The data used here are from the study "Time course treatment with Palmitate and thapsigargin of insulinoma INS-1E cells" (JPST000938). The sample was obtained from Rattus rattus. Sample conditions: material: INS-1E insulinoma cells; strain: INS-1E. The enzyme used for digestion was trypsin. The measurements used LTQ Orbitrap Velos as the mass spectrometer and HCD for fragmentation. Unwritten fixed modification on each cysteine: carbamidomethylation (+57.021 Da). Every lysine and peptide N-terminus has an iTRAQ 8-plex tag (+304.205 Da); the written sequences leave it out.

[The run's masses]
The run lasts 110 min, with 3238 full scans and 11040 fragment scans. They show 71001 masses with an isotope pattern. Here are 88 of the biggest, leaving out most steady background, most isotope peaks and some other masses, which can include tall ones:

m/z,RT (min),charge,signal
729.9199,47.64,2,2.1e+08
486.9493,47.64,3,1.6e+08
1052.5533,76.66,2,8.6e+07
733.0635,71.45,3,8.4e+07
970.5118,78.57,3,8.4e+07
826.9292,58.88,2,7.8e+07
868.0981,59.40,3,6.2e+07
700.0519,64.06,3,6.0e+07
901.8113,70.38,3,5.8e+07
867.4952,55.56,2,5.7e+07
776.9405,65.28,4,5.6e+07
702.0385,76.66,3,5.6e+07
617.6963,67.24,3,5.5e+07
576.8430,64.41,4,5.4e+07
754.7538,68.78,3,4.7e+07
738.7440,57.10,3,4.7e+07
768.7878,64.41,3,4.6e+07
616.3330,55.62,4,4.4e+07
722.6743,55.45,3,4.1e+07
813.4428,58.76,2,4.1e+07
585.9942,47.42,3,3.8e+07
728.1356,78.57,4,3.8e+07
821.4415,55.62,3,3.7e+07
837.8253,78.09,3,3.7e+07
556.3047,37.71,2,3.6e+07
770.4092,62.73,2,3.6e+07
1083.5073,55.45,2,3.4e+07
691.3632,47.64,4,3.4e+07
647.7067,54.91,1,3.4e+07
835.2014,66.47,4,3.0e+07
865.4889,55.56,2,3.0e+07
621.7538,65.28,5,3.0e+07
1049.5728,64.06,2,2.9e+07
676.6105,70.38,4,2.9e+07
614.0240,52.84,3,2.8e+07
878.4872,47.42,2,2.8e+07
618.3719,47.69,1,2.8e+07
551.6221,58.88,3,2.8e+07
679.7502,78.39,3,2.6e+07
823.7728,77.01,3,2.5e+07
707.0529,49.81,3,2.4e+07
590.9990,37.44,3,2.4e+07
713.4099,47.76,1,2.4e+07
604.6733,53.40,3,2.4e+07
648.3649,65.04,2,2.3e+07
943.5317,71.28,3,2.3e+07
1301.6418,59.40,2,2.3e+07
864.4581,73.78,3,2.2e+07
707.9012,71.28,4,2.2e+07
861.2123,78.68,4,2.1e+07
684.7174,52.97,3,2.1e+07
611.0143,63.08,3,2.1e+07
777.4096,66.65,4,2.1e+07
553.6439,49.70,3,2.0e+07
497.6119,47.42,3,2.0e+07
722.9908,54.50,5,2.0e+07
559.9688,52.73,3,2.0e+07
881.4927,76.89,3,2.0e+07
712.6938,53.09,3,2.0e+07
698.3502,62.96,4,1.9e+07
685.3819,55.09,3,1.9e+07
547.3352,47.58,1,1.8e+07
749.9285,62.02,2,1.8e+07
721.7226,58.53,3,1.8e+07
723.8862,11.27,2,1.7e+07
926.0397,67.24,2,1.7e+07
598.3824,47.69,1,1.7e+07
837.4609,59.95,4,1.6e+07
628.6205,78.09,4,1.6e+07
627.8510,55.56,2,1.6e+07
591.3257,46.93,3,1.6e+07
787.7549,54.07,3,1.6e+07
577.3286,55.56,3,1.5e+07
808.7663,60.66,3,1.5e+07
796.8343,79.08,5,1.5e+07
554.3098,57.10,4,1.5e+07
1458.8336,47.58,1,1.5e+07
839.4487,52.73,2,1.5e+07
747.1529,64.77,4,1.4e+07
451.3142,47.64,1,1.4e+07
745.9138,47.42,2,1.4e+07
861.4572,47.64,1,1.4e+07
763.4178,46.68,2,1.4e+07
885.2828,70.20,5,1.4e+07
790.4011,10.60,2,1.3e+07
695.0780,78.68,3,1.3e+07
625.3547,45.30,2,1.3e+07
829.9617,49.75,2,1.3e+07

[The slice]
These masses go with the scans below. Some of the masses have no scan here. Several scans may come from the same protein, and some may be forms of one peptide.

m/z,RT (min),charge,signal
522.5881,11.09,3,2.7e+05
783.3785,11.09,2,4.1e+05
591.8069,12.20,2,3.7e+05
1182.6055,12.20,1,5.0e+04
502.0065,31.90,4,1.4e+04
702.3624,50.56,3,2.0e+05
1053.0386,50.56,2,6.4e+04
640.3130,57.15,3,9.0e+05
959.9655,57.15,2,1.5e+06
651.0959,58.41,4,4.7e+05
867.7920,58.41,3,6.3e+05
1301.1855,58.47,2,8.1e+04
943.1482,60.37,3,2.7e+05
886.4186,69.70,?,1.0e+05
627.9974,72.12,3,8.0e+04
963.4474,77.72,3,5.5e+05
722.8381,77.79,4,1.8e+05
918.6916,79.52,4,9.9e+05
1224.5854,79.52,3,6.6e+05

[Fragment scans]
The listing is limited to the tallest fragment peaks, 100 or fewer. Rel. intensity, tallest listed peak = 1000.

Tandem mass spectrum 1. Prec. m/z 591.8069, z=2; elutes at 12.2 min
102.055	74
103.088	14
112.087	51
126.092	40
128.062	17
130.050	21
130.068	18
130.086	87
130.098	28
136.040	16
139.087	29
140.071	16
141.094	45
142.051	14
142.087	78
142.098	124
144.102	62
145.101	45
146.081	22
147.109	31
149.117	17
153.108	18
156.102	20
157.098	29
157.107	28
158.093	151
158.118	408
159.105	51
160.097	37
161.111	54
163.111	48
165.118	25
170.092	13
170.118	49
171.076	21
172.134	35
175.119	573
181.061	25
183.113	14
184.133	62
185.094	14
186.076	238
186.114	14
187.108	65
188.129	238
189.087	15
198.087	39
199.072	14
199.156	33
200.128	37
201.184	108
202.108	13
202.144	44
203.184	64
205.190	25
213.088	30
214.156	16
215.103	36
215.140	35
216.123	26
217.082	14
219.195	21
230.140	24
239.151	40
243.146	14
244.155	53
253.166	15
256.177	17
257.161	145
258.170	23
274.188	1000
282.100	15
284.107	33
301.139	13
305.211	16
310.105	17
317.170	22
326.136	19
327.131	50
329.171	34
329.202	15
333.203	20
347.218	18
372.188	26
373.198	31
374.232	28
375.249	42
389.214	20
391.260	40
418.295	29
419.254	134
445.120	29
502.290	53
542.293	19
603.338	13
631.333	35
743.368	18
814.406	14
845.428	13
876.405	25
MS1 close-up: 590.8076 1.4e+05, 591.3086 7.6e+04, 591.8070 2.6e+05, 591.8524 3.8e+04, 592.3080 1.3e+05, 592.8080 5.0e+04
What it could be:
1) NM(+15.99)EVDVR 0.99
Assigned peaks: 175.119 = y1+, 274.188 = y2+, 389.214 = y3+, 419.254 = b1+, 157.107 = y1-H2O+, 158.093 = y1-NH3+, 256.177 = y2-H2O+, 257.161 = y2-NH3+, 372.188 = y3-NH3+, 502.290 = b2-CH4SO+, 631.333 = b3-CH4SO+, 845.428 = b5-CH4SO+, 391.260 = a1+, 102.055 = immonium E, 112.087 = immonium R-NH3, 305.211 = intact tag, 258.170 = y2-NH3+ 13C

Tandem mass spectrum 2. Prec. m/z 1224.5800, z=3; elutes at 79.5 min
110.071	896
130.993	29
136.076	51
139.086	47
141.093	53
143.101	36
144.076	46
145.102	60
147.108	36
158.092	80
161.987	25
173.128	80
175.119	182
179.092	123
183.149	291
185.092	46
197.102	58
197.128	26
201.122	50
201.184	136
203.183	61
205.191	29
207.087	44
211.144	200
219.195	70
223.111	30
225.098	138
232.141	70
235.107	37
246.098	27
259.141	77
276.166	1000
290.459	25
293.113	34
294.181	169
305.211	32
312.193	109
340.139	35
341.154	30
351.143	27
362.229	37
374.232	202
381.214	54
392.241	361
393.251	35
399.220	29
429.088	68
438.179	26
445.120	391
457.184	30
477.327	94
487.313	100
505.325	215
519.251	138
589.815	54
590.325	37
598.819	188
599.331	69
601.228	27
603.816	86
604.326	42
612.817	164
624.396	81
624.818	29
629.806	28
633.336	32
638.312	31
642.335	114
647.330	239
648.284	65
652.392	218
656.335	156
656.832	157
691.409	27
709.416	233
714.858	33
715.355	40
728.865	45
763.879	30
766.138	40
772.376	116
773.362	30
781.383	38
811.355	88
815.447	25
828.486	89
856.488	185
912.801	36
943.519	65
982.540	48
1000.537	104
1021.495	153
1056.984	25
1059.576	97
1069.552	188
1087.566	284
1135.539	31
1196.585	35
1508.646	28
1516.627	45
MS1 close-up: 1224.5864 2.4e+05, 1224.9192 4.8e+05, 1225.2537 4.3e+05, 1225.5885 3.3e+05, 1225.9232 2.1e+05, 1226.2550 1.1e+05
What it could be:
1) SLFGFSGSHSYSPITVESDFSNPLYEAGDTR 0.99
Assigned peaks: 175.119 = y1+, 276.166 = y2+, 519.251 = y5+, 648.284 = y6+, 811.355 = y7+, 1021.495 = y9+, 1135.539 = y10+, 392.241 = b1+, 505.325 = b2+, 652.392 = b3+, 709.416 = b4+, 856.488 = b5+, 943.519 = b6+, 1000.537 = b7+, 1087.566 = b8+, 612.817 = b9++, 656.335 = b10++, 781.383 = b12++, 158.092 = y1-NH3+, 259.141 = y2-NH3+, 487.313 = b2-H2O+, 691.409 = b4-H2O+, 982.540 = b7-H2O+, 1069.552 = b8-H2O+, 603.816 = b9-H2O++, 647.330 = b10-H2O++, 728.865 = b11-H2O++, 772.376 = b12-H2O++, 477.327 = a2+, 624.396 = a3+, 828.486 = a5+, 1059.576 = a8+, 173.128 = int. TV-CO, 183.149 = int. PI-CO, 185.092 = int. SP, 197.102 = int. SH-CO, 201.122 = int. TV, 207.087 = int. SH-H2O, 211.144 = int. PI, 225.098 = int. SH, 235.107 = int. FS, 293.113 = int. YE, 294.181 = int. PIT-H2O, 312.193 = int. PIT, 399.220 = int. SPIT, 110.071 = immonium H, 136.076 = immonium Y, 305.211 = intact tag, 393.251 = b1+ 13C, 604.326 = b9-H2O++ 13C, 656.832 = b10++ 13C

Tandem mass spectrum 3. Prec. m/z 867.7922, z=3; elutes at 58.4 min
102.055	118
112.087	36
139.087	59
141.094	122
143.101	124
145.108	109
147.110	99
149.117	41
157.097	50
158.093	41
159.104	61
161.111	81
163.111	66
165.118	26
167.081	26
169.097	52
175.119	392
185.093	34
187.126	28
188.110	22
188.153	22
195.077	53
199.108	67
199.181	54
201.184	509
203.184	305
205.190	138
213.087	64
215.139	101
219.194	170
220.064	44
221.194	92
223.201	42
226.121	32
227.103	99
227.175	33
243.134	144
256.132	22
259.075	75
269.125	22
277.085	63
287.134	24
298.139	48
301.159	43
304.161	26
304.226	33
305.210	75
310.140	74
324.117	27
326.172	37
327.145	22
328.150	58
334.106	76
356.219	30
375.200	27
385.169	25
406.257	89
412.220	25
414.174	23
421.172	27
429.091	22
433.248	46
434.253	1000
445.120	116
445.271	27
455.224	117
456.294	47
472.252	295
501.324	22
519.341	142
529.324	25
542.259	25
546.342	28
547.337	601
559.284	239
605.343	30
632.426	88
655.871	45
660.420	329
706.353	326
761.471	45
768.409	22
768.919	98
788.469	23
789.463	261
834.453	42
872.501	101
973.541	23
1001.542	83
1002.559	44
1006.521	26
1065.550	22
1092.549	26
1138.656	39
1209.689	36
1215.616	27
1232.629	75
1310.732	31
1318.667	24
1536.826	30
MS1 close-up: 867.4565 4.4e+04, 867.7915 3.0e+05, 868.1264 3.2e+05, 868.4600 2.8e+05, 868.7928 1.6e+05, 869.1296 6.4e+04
What it could be:
1) ELLEM(+15.99)EPETAKFSPAER 0.99
Assigned peaks: 175.119 = y1+, 304.161 = y2+, 375.200 = y3+, 472.252 = y4+, 559.284 = y5+, 706.353 = y6+, 1138.656 = y7+, 1209.689 = y8+, 605.343 = y8++, 1310.732 = y9+, 655.871 = y9++, 1536.826 = y11+, 768.919 = y11++, 434.253 = b1+, 547.337 = b2+, 660.420 = b3+, 789.463 = b4+, 1065.550 = b6+, 158.093 = y1-NH3+, 287.134 = y2-NH3+, 455.224 = y4-NH3+, 542.259 = y5-NH3+, 529.324 = b2-H2O+, 872.501 = b5-CH4SO+, 1001.542 = b6-CH4SO+, 406.257 = a1+, 519.341 = a2+, 632.426 = a3+, 761.471 = a4+, 157.097 = int. SP-CO, 167.081 = int. SP-H2O, 169.097 = int. PA, 185.093 = int. SP, 199.108 = int. EP-CO, 199.181 = int. LL-CO, 215.139 = int. LE-CO, 227.103 = int. EP, 227.175 = int. LL, 243.134 = int. LE, 256.132 = int. SPA, 259.075 = int. EM(+15.99)-H2O, 277.085 = int. EM(+15.99), 298.139 = int. PAE, 310.140 = int. PET-H2O, 328.150 = int. PET, 356.219 = int. LLE, 385.169 = int. SPAE, 102.055 = immonium E, 112.087 = immonium R-NH3, 305.210 = intact tag, 1002.559 = b6-CH4SO+ 13C

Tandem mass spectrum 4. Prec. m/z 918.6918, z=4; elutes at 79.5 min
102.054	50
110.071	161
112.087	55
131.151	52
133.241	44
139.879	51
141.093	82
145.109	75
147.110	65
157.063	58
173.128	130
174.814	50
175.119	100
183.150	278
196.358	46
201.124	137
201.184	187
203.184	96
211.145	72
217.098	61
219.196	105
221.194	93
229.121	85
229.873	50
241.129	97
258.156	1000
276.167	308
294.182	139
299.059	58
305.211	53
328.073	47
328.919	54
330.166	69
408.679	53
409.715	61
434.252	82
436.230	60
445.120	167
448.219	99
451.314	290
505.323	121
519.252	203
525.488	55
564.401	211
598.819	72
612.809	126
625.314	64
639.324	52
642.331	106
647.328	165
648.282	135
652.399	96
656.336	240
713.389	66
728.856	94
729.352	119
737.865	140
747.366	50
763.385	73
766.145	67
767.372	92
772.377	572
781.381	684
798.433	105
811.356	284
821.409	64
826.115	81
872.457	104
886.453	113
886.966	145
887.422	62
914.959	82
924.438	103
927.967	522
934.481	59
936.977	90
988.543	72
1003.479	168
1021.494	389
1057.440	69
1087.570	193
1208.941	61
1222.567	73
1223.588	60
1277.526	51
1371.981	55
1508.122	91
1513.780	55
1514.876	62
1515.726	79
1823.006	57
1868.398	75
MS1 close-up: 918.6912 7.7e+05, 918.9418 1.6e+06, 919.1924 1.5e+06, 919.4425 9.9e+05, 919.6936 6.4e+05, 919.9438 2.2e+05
The same neutral mass as scan 2, at another charge and at about the same time. Shared peaks include scan 2's b10++, b12++, y1+, y2+, y5+, y6+, y7+ and y9+.
What it could be:
1) SLFGFSGSHSYSPITVESDFSNPLYEAGDTR 0.99
Assigned peaks: 175.119 = y1+, 276.167 = y2+, 448.219 = y4+, 519.252 = y5+, 648.282 = y6+, 811.356 = y7+, 924.438 = y8+, 1021.494 = y9+, 1222.567 = y11+, 505.323 = b2+, 652.399 = b3+, 1087.570 = b8+, 612.809 = b9++, 656.336 = b10++, 737.865 = b11++, 781.381 = b12++, 886.453 = b14++, 936.977 = b15++, 258.156 = y2-H2O+, 1003.479 = y9-H2O+, 647.328 = b10-H2O++, 728.856 = b11-H2O++, 772.377 = b12-H2O++, 927.967 = b15-H2O++, 173.128 = int. TV-CO, 183.150 = int. PI-CO, 201.124 = int. TV, 211.145 = int. PI, 229.121 = int. VE, 330.166 = int. TVE, 102.054 = immonium E, 110.071 = immonium H, 112.087 = immonium R-NH3, 305.211 = intact tag, 729.352 = b11-H2O++ 13C, 886.966 = b14++ 13C, 1223.588 = y11+ 13C

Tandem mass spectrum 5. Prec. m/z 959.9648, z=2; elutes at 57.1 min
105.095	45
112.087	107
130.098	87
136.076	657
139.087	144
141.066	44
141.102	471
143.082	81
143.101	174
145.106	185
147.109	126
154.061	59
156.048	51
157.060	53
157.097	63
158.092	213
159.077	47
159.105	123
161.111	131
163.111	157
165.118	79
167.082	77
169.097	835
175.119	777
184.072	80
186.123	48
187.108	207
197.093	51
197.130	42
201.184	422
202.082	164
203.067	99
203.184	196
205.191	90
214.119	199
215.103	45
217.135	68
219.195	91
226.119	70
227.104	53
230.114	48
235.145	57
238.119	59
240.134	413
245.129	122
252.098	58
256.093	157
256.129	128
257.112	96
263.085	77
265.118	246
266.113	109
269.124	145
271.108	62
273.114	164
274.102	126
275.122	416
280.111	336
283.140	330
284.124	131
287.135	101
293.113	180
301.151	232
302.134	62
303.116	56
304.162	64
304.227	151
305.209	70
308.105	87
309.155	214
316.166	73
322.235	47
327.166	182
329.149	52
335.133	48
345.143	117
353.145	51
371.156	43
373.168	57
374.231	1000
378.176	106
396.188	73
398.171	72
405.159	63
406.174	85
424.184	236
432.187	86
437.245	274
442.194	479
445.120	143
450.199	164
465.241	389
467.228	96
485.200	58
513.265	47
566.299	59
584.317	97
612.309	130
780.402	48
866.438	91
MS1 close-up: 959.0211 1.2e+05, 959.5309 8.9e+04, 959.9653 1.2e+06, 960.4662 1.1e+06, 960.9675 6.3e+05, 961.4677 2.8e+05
What it could be:
1) CFPAASDVNSVYER 0.99
Assigned peaks: 175.119 = y1+, 304.162 = y2+, 467.228 = y3+, 566.299 = y4+, 866.438 = y7+, 465.241 = b1+, 612.309 = b2+, 780.402 = b4+, 158.092 = y1-NH3+, 287.135 = y2-NH3+, 450.199 = y3-NH3+, 437.245 = a1+, 584.317 = a2+, 230.114 = int. AAS, 240.134 = int. PAA, 256.093 = int. ASD-H2O, 274.102 = int. ASD, 283.140 = int. VNS-H2O, 284.124 = int. SDV-H2O, 301.151 = int. VNS, 302.134 = int. SDV, 316.166 = int. FPA, 327.166 = int. PAAS, 329.149 = int. DVN, 345.143 = int. AASD, 373.168 = int. ASDV, 442.194 = int. PAASD, 112.087 = immonium R-NH3, 136.076 = immonium Y, 305.209 = intact tag

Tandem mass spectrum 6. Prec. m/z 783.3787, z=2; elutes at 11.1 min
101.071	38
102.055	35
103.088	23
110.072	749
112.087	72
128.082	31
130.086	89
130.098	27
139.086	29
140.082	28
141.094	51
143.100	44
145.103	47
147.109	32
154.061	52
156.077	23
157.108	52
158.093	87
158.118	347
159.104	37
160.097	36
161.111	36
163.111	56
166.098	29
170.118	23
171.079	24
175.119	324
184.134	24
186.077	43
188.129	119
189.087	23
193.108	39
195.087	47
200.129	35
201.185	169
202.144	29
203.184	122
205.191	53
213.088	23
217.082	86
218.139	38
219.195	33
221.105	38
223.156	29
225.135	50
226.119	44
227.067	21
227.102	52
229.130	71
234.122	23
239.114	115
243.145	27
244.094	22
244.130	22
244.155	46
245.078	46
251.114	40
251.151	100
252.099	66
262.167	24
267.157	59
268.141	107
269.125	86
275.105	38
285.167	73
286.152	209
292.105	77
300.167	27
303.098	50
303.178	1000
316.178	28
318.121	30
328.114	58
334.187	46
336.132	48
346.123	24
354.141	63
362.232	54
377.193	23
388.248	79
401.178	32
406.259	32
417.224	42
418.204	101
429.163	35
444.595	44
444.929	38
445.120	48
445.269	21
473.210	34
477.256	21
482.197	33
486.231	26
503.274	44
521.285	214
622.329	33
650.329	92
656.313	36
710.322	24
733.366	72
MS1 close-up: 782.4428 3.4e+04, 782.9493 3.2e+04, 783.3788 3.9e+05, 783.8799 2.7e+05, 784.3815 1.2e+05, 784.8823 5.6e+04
What it could be:
1) TDEM(+15.99)LHTDQR 0.99
Assigned peaks: 175.119 = y1+, 303.178 = y2+, 418.204 = y3+, 656.313 = y5+, 406.259 = b1+, 521.285 = b2+, 650.329 = b3+, 157.108 = y1-H2O+, 158.093 = y1-NH3+, 285.167 = y2-H2O+, 286.152 = y2-NH3+, 401.178 = y3-NH3+, 503.274 = b2-H2O+, 733.366 = b4-CH4SO+, 622.329 = a3+, 189.087 = int. TD-CO, 217.082 = int. TD, 221.105 = int. HT-H2O, 223.156 = int. LH-CO, 227.067 = int. DE-H2O, 239.114 = int. HT, 244.094 = int. DQ, 245.078 = int. DE, 251.151 = int. LH, 336.132 = int. HTD-H2O, 354.141 = int. HTD, 482.197 = int. HTDQ, 101.071 = immonium Q, 102.055 = immonium E, 110.072 = immonium H, 112.087 = immonium R-NH3

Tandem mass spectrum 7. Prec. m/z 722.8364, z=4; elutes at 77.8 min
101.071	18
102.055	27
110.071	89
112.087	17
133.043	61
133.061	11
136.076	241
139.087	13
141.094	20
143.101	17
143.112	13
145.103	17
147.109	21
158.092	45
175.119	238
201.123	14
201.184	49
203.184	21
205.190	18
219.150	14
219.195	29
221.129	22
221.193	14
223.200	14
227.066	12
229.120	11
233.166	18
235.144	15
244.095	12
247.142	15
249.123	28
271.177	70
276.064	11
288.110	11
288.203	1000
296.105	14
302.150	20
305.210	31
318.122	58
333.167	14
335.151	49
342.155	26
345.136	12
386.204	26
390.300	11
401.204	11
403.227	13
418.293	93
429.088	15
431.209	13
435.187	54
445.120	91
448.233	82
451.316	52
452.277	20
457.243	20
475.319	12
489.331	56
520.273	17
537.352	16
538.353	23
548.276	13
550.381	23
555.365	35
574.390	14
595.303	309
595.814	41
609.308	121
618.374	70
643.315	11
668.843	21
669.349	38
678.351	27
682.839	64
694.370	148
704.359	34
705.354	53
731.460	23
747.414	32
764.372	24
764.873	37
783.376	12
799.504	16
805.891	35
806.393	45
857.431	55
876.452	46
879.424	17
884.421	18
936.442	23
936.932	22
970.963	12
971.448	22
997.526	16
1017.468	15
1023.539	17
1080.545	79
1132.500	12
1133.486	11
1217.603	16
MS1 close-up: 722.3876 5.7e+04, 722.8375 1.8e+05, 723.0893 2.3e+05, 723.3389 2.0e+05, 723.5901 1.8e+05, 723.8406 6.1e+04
What it could be:
1) LAEEEFGHFYTQDCYVFLCR 0.99
Assigned peaks: 175.119 = y1+, 335.151 = y2+, 448.233 = y3+, 595.303 = y4+, 694.370 = y5+, 857.431 = y6+, 1017.468 = y7+, 1132.500 = y8+, 418.293 = b1+, 489.331 = b2+, 618.374 = b3+, 747.414 = b4+, 876.452 = b5+, 1023.539 = b6+, 1080.545 = b7+, 1217.603 = b8+, 609.308 = b8++, 682.839 = b9++, 764.372 = b10++, 936.442 = b13++, 158.092 = y1-NH3+, 318.122 = y2-NH3+, 431.209 = y3-NH3+, 805.891 = b11-H2O++, 390.300 = a1+, 219.150 = int. VF-CO, 244.095 = int. QD, 247.142 = int. VF, 276.064 = int. DC, 342.155 = int. FGH, 345.136 = int. TQD, 101.071 = immonium Q, 102.055 = immonium E, 110.071 = immonium H, 112.087 = immonium R-NH3, 133.043 = immonium C(cam), 136.076 = immonium Y, 305.210 = intact tag, 764.873 = b10++ 13C, 806.393 = b11-H2O++ 13C, 936.932 = b13++ 13C, 1133.486 = y8+ 13C

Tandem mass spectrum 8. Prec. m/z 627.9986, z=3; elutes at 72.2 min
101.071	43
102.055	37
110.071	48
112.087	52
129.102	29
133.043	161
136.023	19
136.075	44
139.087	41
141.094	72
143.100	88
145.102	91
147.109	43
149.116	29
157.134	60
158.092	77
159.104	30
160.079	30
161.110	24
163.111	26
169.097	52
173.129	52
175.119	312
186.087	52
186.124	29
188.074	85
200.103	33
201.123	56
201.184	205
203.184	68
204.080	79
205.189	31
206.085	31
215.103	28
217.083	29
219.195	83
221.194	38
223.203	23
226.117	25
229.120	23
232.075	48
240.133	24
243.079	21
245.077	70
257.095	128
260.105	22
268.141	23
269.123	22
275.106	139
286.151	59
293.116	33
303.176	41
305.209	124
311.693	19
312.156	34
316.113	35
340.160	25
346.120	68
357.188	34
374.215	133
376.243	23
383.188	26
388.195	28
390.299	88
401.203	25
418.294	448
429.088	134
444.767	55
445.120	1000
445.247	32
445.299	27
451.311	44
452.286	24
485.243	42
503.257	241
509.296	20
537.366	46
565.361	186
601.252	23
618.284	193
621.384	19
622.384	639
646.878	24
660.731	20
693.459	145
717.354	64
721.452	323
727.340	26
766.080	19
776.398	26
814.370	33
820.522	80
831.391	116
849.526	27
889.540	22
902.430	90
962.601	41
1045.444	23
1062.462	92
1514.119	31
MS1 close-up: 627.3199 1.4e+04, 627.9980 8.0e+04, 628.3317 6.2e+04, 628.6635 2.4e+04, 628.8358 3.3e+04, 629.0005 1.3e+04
What it could be:
1) LFGVVCANVDEAQR 0.99
Assigned peaks: 175.119 = y1+, 303.176 = y2+, 374.215 = y3+, 503.257 = y4+, 618.284 = y5+, 717.354 = y6+, 831.391 = y7+, 902.430 = y8+, 1062.462 = y9+, 418.294 = b1+, 565.361 = b2+, 622.384 = b3+, 721.452 = b4+, 820.522 = b5+, 158.092 = y1-NH3+, 286.151 = y2-NH3+, 357.188 = y3-NH3+, 485.243 = y4-H2O+, 601.252 = y5-NH3+, 814.370 = y7-NH3+, 1045.444 = y9-NH3+, 390.299 = a1+, 537.366 = a2+, 693.459 = a4+, 186.087 = int. AN, 200.103 = int. AQ, 204.080 = int. CA-CO, 215.103 = int. VD, 217.083 = int. DE-CO, 232.075 = int. CA, 245.077 = int. DE, 260.105 = int. VC, 316.113 = int. DEA, 346.120 = int. CAN, 101.071 = immonium Q, 102.055 = immonium E, 112.087 = immonium R-NH3, 133.043 = immonium C(cam), 305.209 = intact tag

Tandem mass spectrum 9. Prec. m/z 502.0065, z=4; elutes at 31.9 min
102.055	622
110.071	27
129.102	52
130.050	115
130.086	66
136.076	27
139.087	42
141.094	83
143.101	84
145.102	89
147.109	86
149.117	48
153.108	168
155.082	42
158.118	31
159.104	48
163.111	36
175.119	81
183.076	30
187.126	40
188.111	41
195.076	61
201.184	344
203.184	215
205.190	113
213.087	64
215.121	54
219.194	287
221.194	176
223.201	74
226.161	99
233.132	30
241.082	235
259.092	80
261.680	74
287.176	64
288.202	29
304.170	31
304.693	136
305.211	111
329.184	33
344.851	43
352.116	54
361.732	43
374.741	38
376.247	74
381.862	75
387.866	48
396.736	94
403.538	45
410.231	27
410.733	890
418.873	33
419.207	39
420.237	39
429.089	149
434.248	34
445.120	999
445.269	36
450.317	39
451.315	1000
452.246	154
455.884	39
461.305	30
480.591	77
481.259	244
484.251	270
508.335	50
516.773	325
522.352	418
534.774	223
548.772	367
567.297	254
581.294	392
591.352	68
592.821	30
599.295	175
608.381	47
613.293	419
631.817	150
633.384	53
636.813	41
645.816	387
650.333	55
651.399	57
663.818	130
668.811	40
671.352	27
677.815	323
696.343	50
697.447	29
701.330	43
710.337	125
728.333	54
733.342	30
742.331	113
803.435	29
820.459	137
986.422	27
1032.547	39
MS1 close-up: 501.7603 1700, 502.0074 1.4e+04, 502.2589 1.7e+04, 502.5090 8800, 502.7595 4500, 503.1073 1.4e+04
What it could be:
1) FRPDM(+15.99)EEEEAK 0.99
Assigned peaks: 451.315 = y1+, 226.161 = y1++, 522.352 = y2+, 261.680 = y2++, 651.399 = y3+, 608.381 = b2+, 304.693 = b2++, 820.459 = b4+, 410.733 = b4++, 484.251 = b5++, 548.772 = b6++, 613.293 = b7++, 677.815 = b8++, 742.331 = b9++, 633.384 = y3-H2O+, 591.352 = b2-NH3+, 803.435 = b4-NH3+, 1032.547 = b6-CH4SO+, 668.811 = b8-H2O++, 102.055 = immonium E, 305.211 = intact tag

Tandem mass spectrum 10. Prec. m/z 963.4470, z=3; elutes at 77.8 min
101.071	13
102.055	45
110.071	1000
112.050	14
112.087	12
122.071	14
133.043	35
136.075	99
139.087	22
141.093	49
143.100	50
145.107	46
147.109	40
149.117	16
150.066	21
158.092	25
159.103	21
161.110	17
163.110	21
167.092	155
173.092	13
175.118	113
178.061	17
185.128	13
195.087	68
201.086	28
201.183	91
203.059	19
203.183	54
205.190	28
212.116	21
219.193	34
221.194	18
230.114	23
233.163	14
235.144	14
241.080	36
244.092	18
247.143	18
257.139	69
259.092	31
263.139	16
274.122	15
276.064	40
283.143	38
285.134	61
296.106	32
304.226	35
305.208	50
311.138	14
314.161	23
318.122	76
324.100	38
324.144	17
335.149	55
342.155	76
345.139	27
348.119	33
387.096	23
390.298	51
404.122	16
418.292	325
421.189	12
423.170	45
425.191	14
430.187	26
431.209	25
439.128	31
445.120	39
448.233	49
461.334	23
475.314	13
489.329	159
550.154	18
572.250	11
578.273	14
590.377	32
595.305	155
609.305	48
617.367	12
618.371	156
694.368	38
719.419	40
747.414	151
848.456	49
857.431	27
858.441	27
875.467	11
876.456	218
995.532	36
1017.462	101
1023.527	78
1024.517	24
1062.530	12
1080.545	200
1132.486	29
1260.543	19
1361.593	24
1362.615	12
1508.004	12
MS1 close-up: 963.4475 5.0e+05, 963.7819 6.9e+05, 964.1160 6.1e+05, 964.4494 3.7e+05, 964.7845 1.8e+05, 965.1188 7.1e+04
Same neutral mass as scan 7, at another charge and at about the same time. Shared peaks include that scan's y1+, y2+, y3+, y4+, y5+, y6+, y7+ and y8+.
What it could be:
1) LAEEEFGHFYTQDCYVFLCR 0.99
Assigned peaks: 175.118 = y1+, 335.149 = y2+, 448.233 = y3+, 595.305 = y4+, 694.368 = y5+, 857.431 = y6+, 1017.462 = y7+, 1132.486 = y8+, 1260.543 = y9+, 1361.593 = y10+, 418.292 = b1+, 489.329 = b2+, 618.371 = b3+, 747.414 = b4+, 876.456 = b5+, 1023.527 = b6+, 1080.545 = b7+, 609.305 = b8++, 158.092 = y1-NH3+, 318.122 = y2-NH3+, 431.209 = y3-NH3+, 578.273 = y4-NH3+, 858.441 = b5-H2O+, 1062.530 = b7-H2O+, 390.298 = a1+, 461.334 = a2+, 590.377 = a3+, 719.419 = a4+, 848.456 = a5+, 995.532 = a6+, 167.092 = int. GH-CO, 173.092 = int. AE-CO, 195.087 = int. GH, 201.086 = int. AE, 230.114 = int. TQ, 235.144 = int. YV-CO, 241.080 = int. EE-H2O, 244.092 = int. QD, 247.143 = int. VF, 257.139 = int. HF-CO, 259.092 = int. EE, 263.139 = int. YV, 274.122 = int. LC, 276.064 = int. DC, 283.143 = int. FY-CO, 285.134 = int. HF, 296.106 = int. CY-CO, 311.138 = int. FY, 324.100 = int. CY, 342.155 = int. FGH, 345.139 = int. TQD, 404.122 = int. QDC, 421.189 = int. FLC, 423.170 = int. CYV, 439.128 = int. DCY, 101.071 = immonium Q, 102.055 = immonium E, 110.071 = immonium H, 112.087 = immonium R-NH3, 133.043 = immonium C(cam), 136.075 = immonium Y, 305.208 = intact tag, 1024.517 = b6+ 13C, 1362.615 = y10+ 13C

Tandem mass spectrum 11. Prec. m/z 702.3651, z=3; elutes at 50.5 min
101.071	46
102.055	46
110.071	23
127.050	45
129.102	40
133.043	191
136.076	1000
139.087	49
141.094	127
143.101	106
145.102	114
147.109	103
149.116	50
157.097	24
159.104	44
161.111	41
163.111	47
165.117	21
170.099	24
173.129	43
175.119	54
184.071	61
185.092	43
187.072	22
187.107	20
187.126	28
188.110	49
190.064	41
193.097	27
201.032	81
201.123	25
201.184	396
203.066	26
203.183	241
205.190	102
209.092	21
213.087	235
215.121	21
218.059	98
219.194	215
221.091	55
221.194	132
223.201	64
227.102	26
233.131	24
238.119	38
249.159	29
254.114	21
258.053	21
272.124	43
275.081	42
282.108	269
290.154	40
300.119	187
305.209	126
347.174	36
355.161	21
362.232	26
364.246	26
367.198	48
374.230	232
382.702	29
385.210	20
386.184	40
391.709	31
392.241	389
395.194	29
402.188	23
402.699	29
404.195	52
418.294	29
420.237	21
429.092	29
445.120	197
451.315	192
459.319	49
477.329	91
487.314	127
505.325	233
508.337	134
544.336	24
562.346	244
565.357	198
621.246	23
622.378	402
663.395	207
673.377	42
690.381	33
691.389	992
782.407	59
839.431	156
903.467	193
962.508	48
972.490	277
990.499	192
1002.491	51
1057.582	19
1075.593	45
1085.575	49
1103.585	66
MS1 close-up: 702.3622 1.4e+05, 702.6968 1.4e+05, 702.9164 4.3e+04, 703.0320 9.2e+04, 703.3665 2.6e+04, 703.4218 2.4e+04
What it could be:
1) SIGEPDSLYGCGGGK 0.99
Assigned peaks: 451.315 = y1+, 508.337 = y2+, 565.357 = y3+, 622.378 = y4+, 782.407 = y5+, 391.709 = y5++, 839.431 = y6+, 1002.491 = y7+, 392.241 = b1+, 505.325 = b2+, 562.346 = b3+, 691.389 = b4+, 903.467 = b6+, 990.499 = b7+, 1103.585 = b8+, 487.314 = b2-H2O+, 544.336 = b3-H2O+, 673.377 = b4-H2O+, 972.490 = b7-H2O+, 1085.575 = b8-H2O+, 364.246 = a1+, 477.329 = a2+, 663.395 = a4+, 962.508 = a7+, 1075.593 = a8+, 173.129 = int. SL-CO, 185.092 = int. PD-CO, 187.072 = int. GE, 190.064 = int. GC-CO, 193.097 = int. YG-CO, 201.123 = int. SL, 203.066 = int. DS, 209.092 = int. EP-H2O, 213.087 = int. PD, 218.059 = int. GC, 221.091 = int. YG, 227.102 = int. EP, 275.081 = int. GCG, 282.108 = int. PDS-H2O, 300.119 = int. PDS, 102.055 = immonium E, 133.043 = immonium C(cam), 136.076 = immonium Y, 305.209 = intact tag

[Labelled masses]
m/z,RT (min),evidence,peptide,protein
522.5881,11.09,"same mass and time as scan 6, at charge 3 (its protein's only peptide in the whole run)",TDEM(+15.99)LHTDQR,Arid1a (rests on one peptide)
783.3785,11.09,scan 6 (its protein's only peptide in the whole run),TDEM(+15.99)LHTDQR,Arid1a (rests on one peptide)
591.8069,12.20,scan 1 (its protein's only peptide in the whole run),NM(+15.99)EVDVR,Sgpl1 (rests on one peptide)
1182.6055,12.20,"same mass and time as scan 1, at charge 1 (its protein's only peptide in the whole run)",NM(+15.99)EVDVR,Sgpl1 (rests on one peptide)
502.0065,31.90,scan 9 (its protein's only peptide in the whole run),FRPDM(+15.99)EEEEAK,Psmb7 (rests on one peptide)
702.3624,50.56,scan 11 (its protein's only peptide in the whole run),SIGEPDSLYGCGGGK,Atm (rests on one peptide)
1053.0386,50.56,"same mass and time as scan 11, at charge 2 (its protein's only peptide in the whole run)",SIGEPDSLYGCGGGK,Atm (rests on one peptide)
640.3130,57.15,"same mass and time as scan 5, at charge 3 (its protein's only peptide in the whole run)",CFPAASDVNSVYER,Shank2 (or a close relative) (rests on one peptide)
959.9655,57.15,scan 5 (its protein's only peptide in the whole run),CFPAASDVNSVYER,Shank2 (or a close relative) (rests on one peptide)
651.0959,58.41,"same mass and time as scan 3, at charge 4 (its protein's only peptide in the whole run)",ELLEM(+15.99)EPETAKFSPAER,Dicer1 (rests on one peptide)
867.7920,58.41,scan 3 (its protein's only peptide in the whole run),ELLEM(+15.99)EPETAKFSPAER,Dicer1 (rests on one peptide)
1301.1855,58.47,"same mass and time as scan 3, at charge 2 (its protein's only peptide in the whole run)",ELLEM(+15.99)EPETAKFSPAER,Dicer1 (rests on one peptide)
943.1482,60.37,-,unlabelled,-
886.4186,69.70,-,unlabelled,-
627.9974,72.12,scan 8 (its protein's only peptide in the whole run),LFGVVCANVDEAQR,Heatr5a (rests on one peptide)
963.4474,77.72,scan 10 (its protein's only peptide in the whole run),LAEEEFGHFYTQDCYVFLCR,Flii (rests on one peptide)
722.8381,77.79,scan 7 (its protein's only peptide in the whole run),LAEEEFGHFYTQDCYVFLCR,Flii (rests on one peptide)
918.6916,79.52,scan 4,SLFGFSGSHSYSPITVESDFSNPLYEAGDTR,Sez6l2
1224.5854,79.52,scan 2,SLFGFSGSHSYSPITVESDFSNPLYEAGDTR,Sez6l2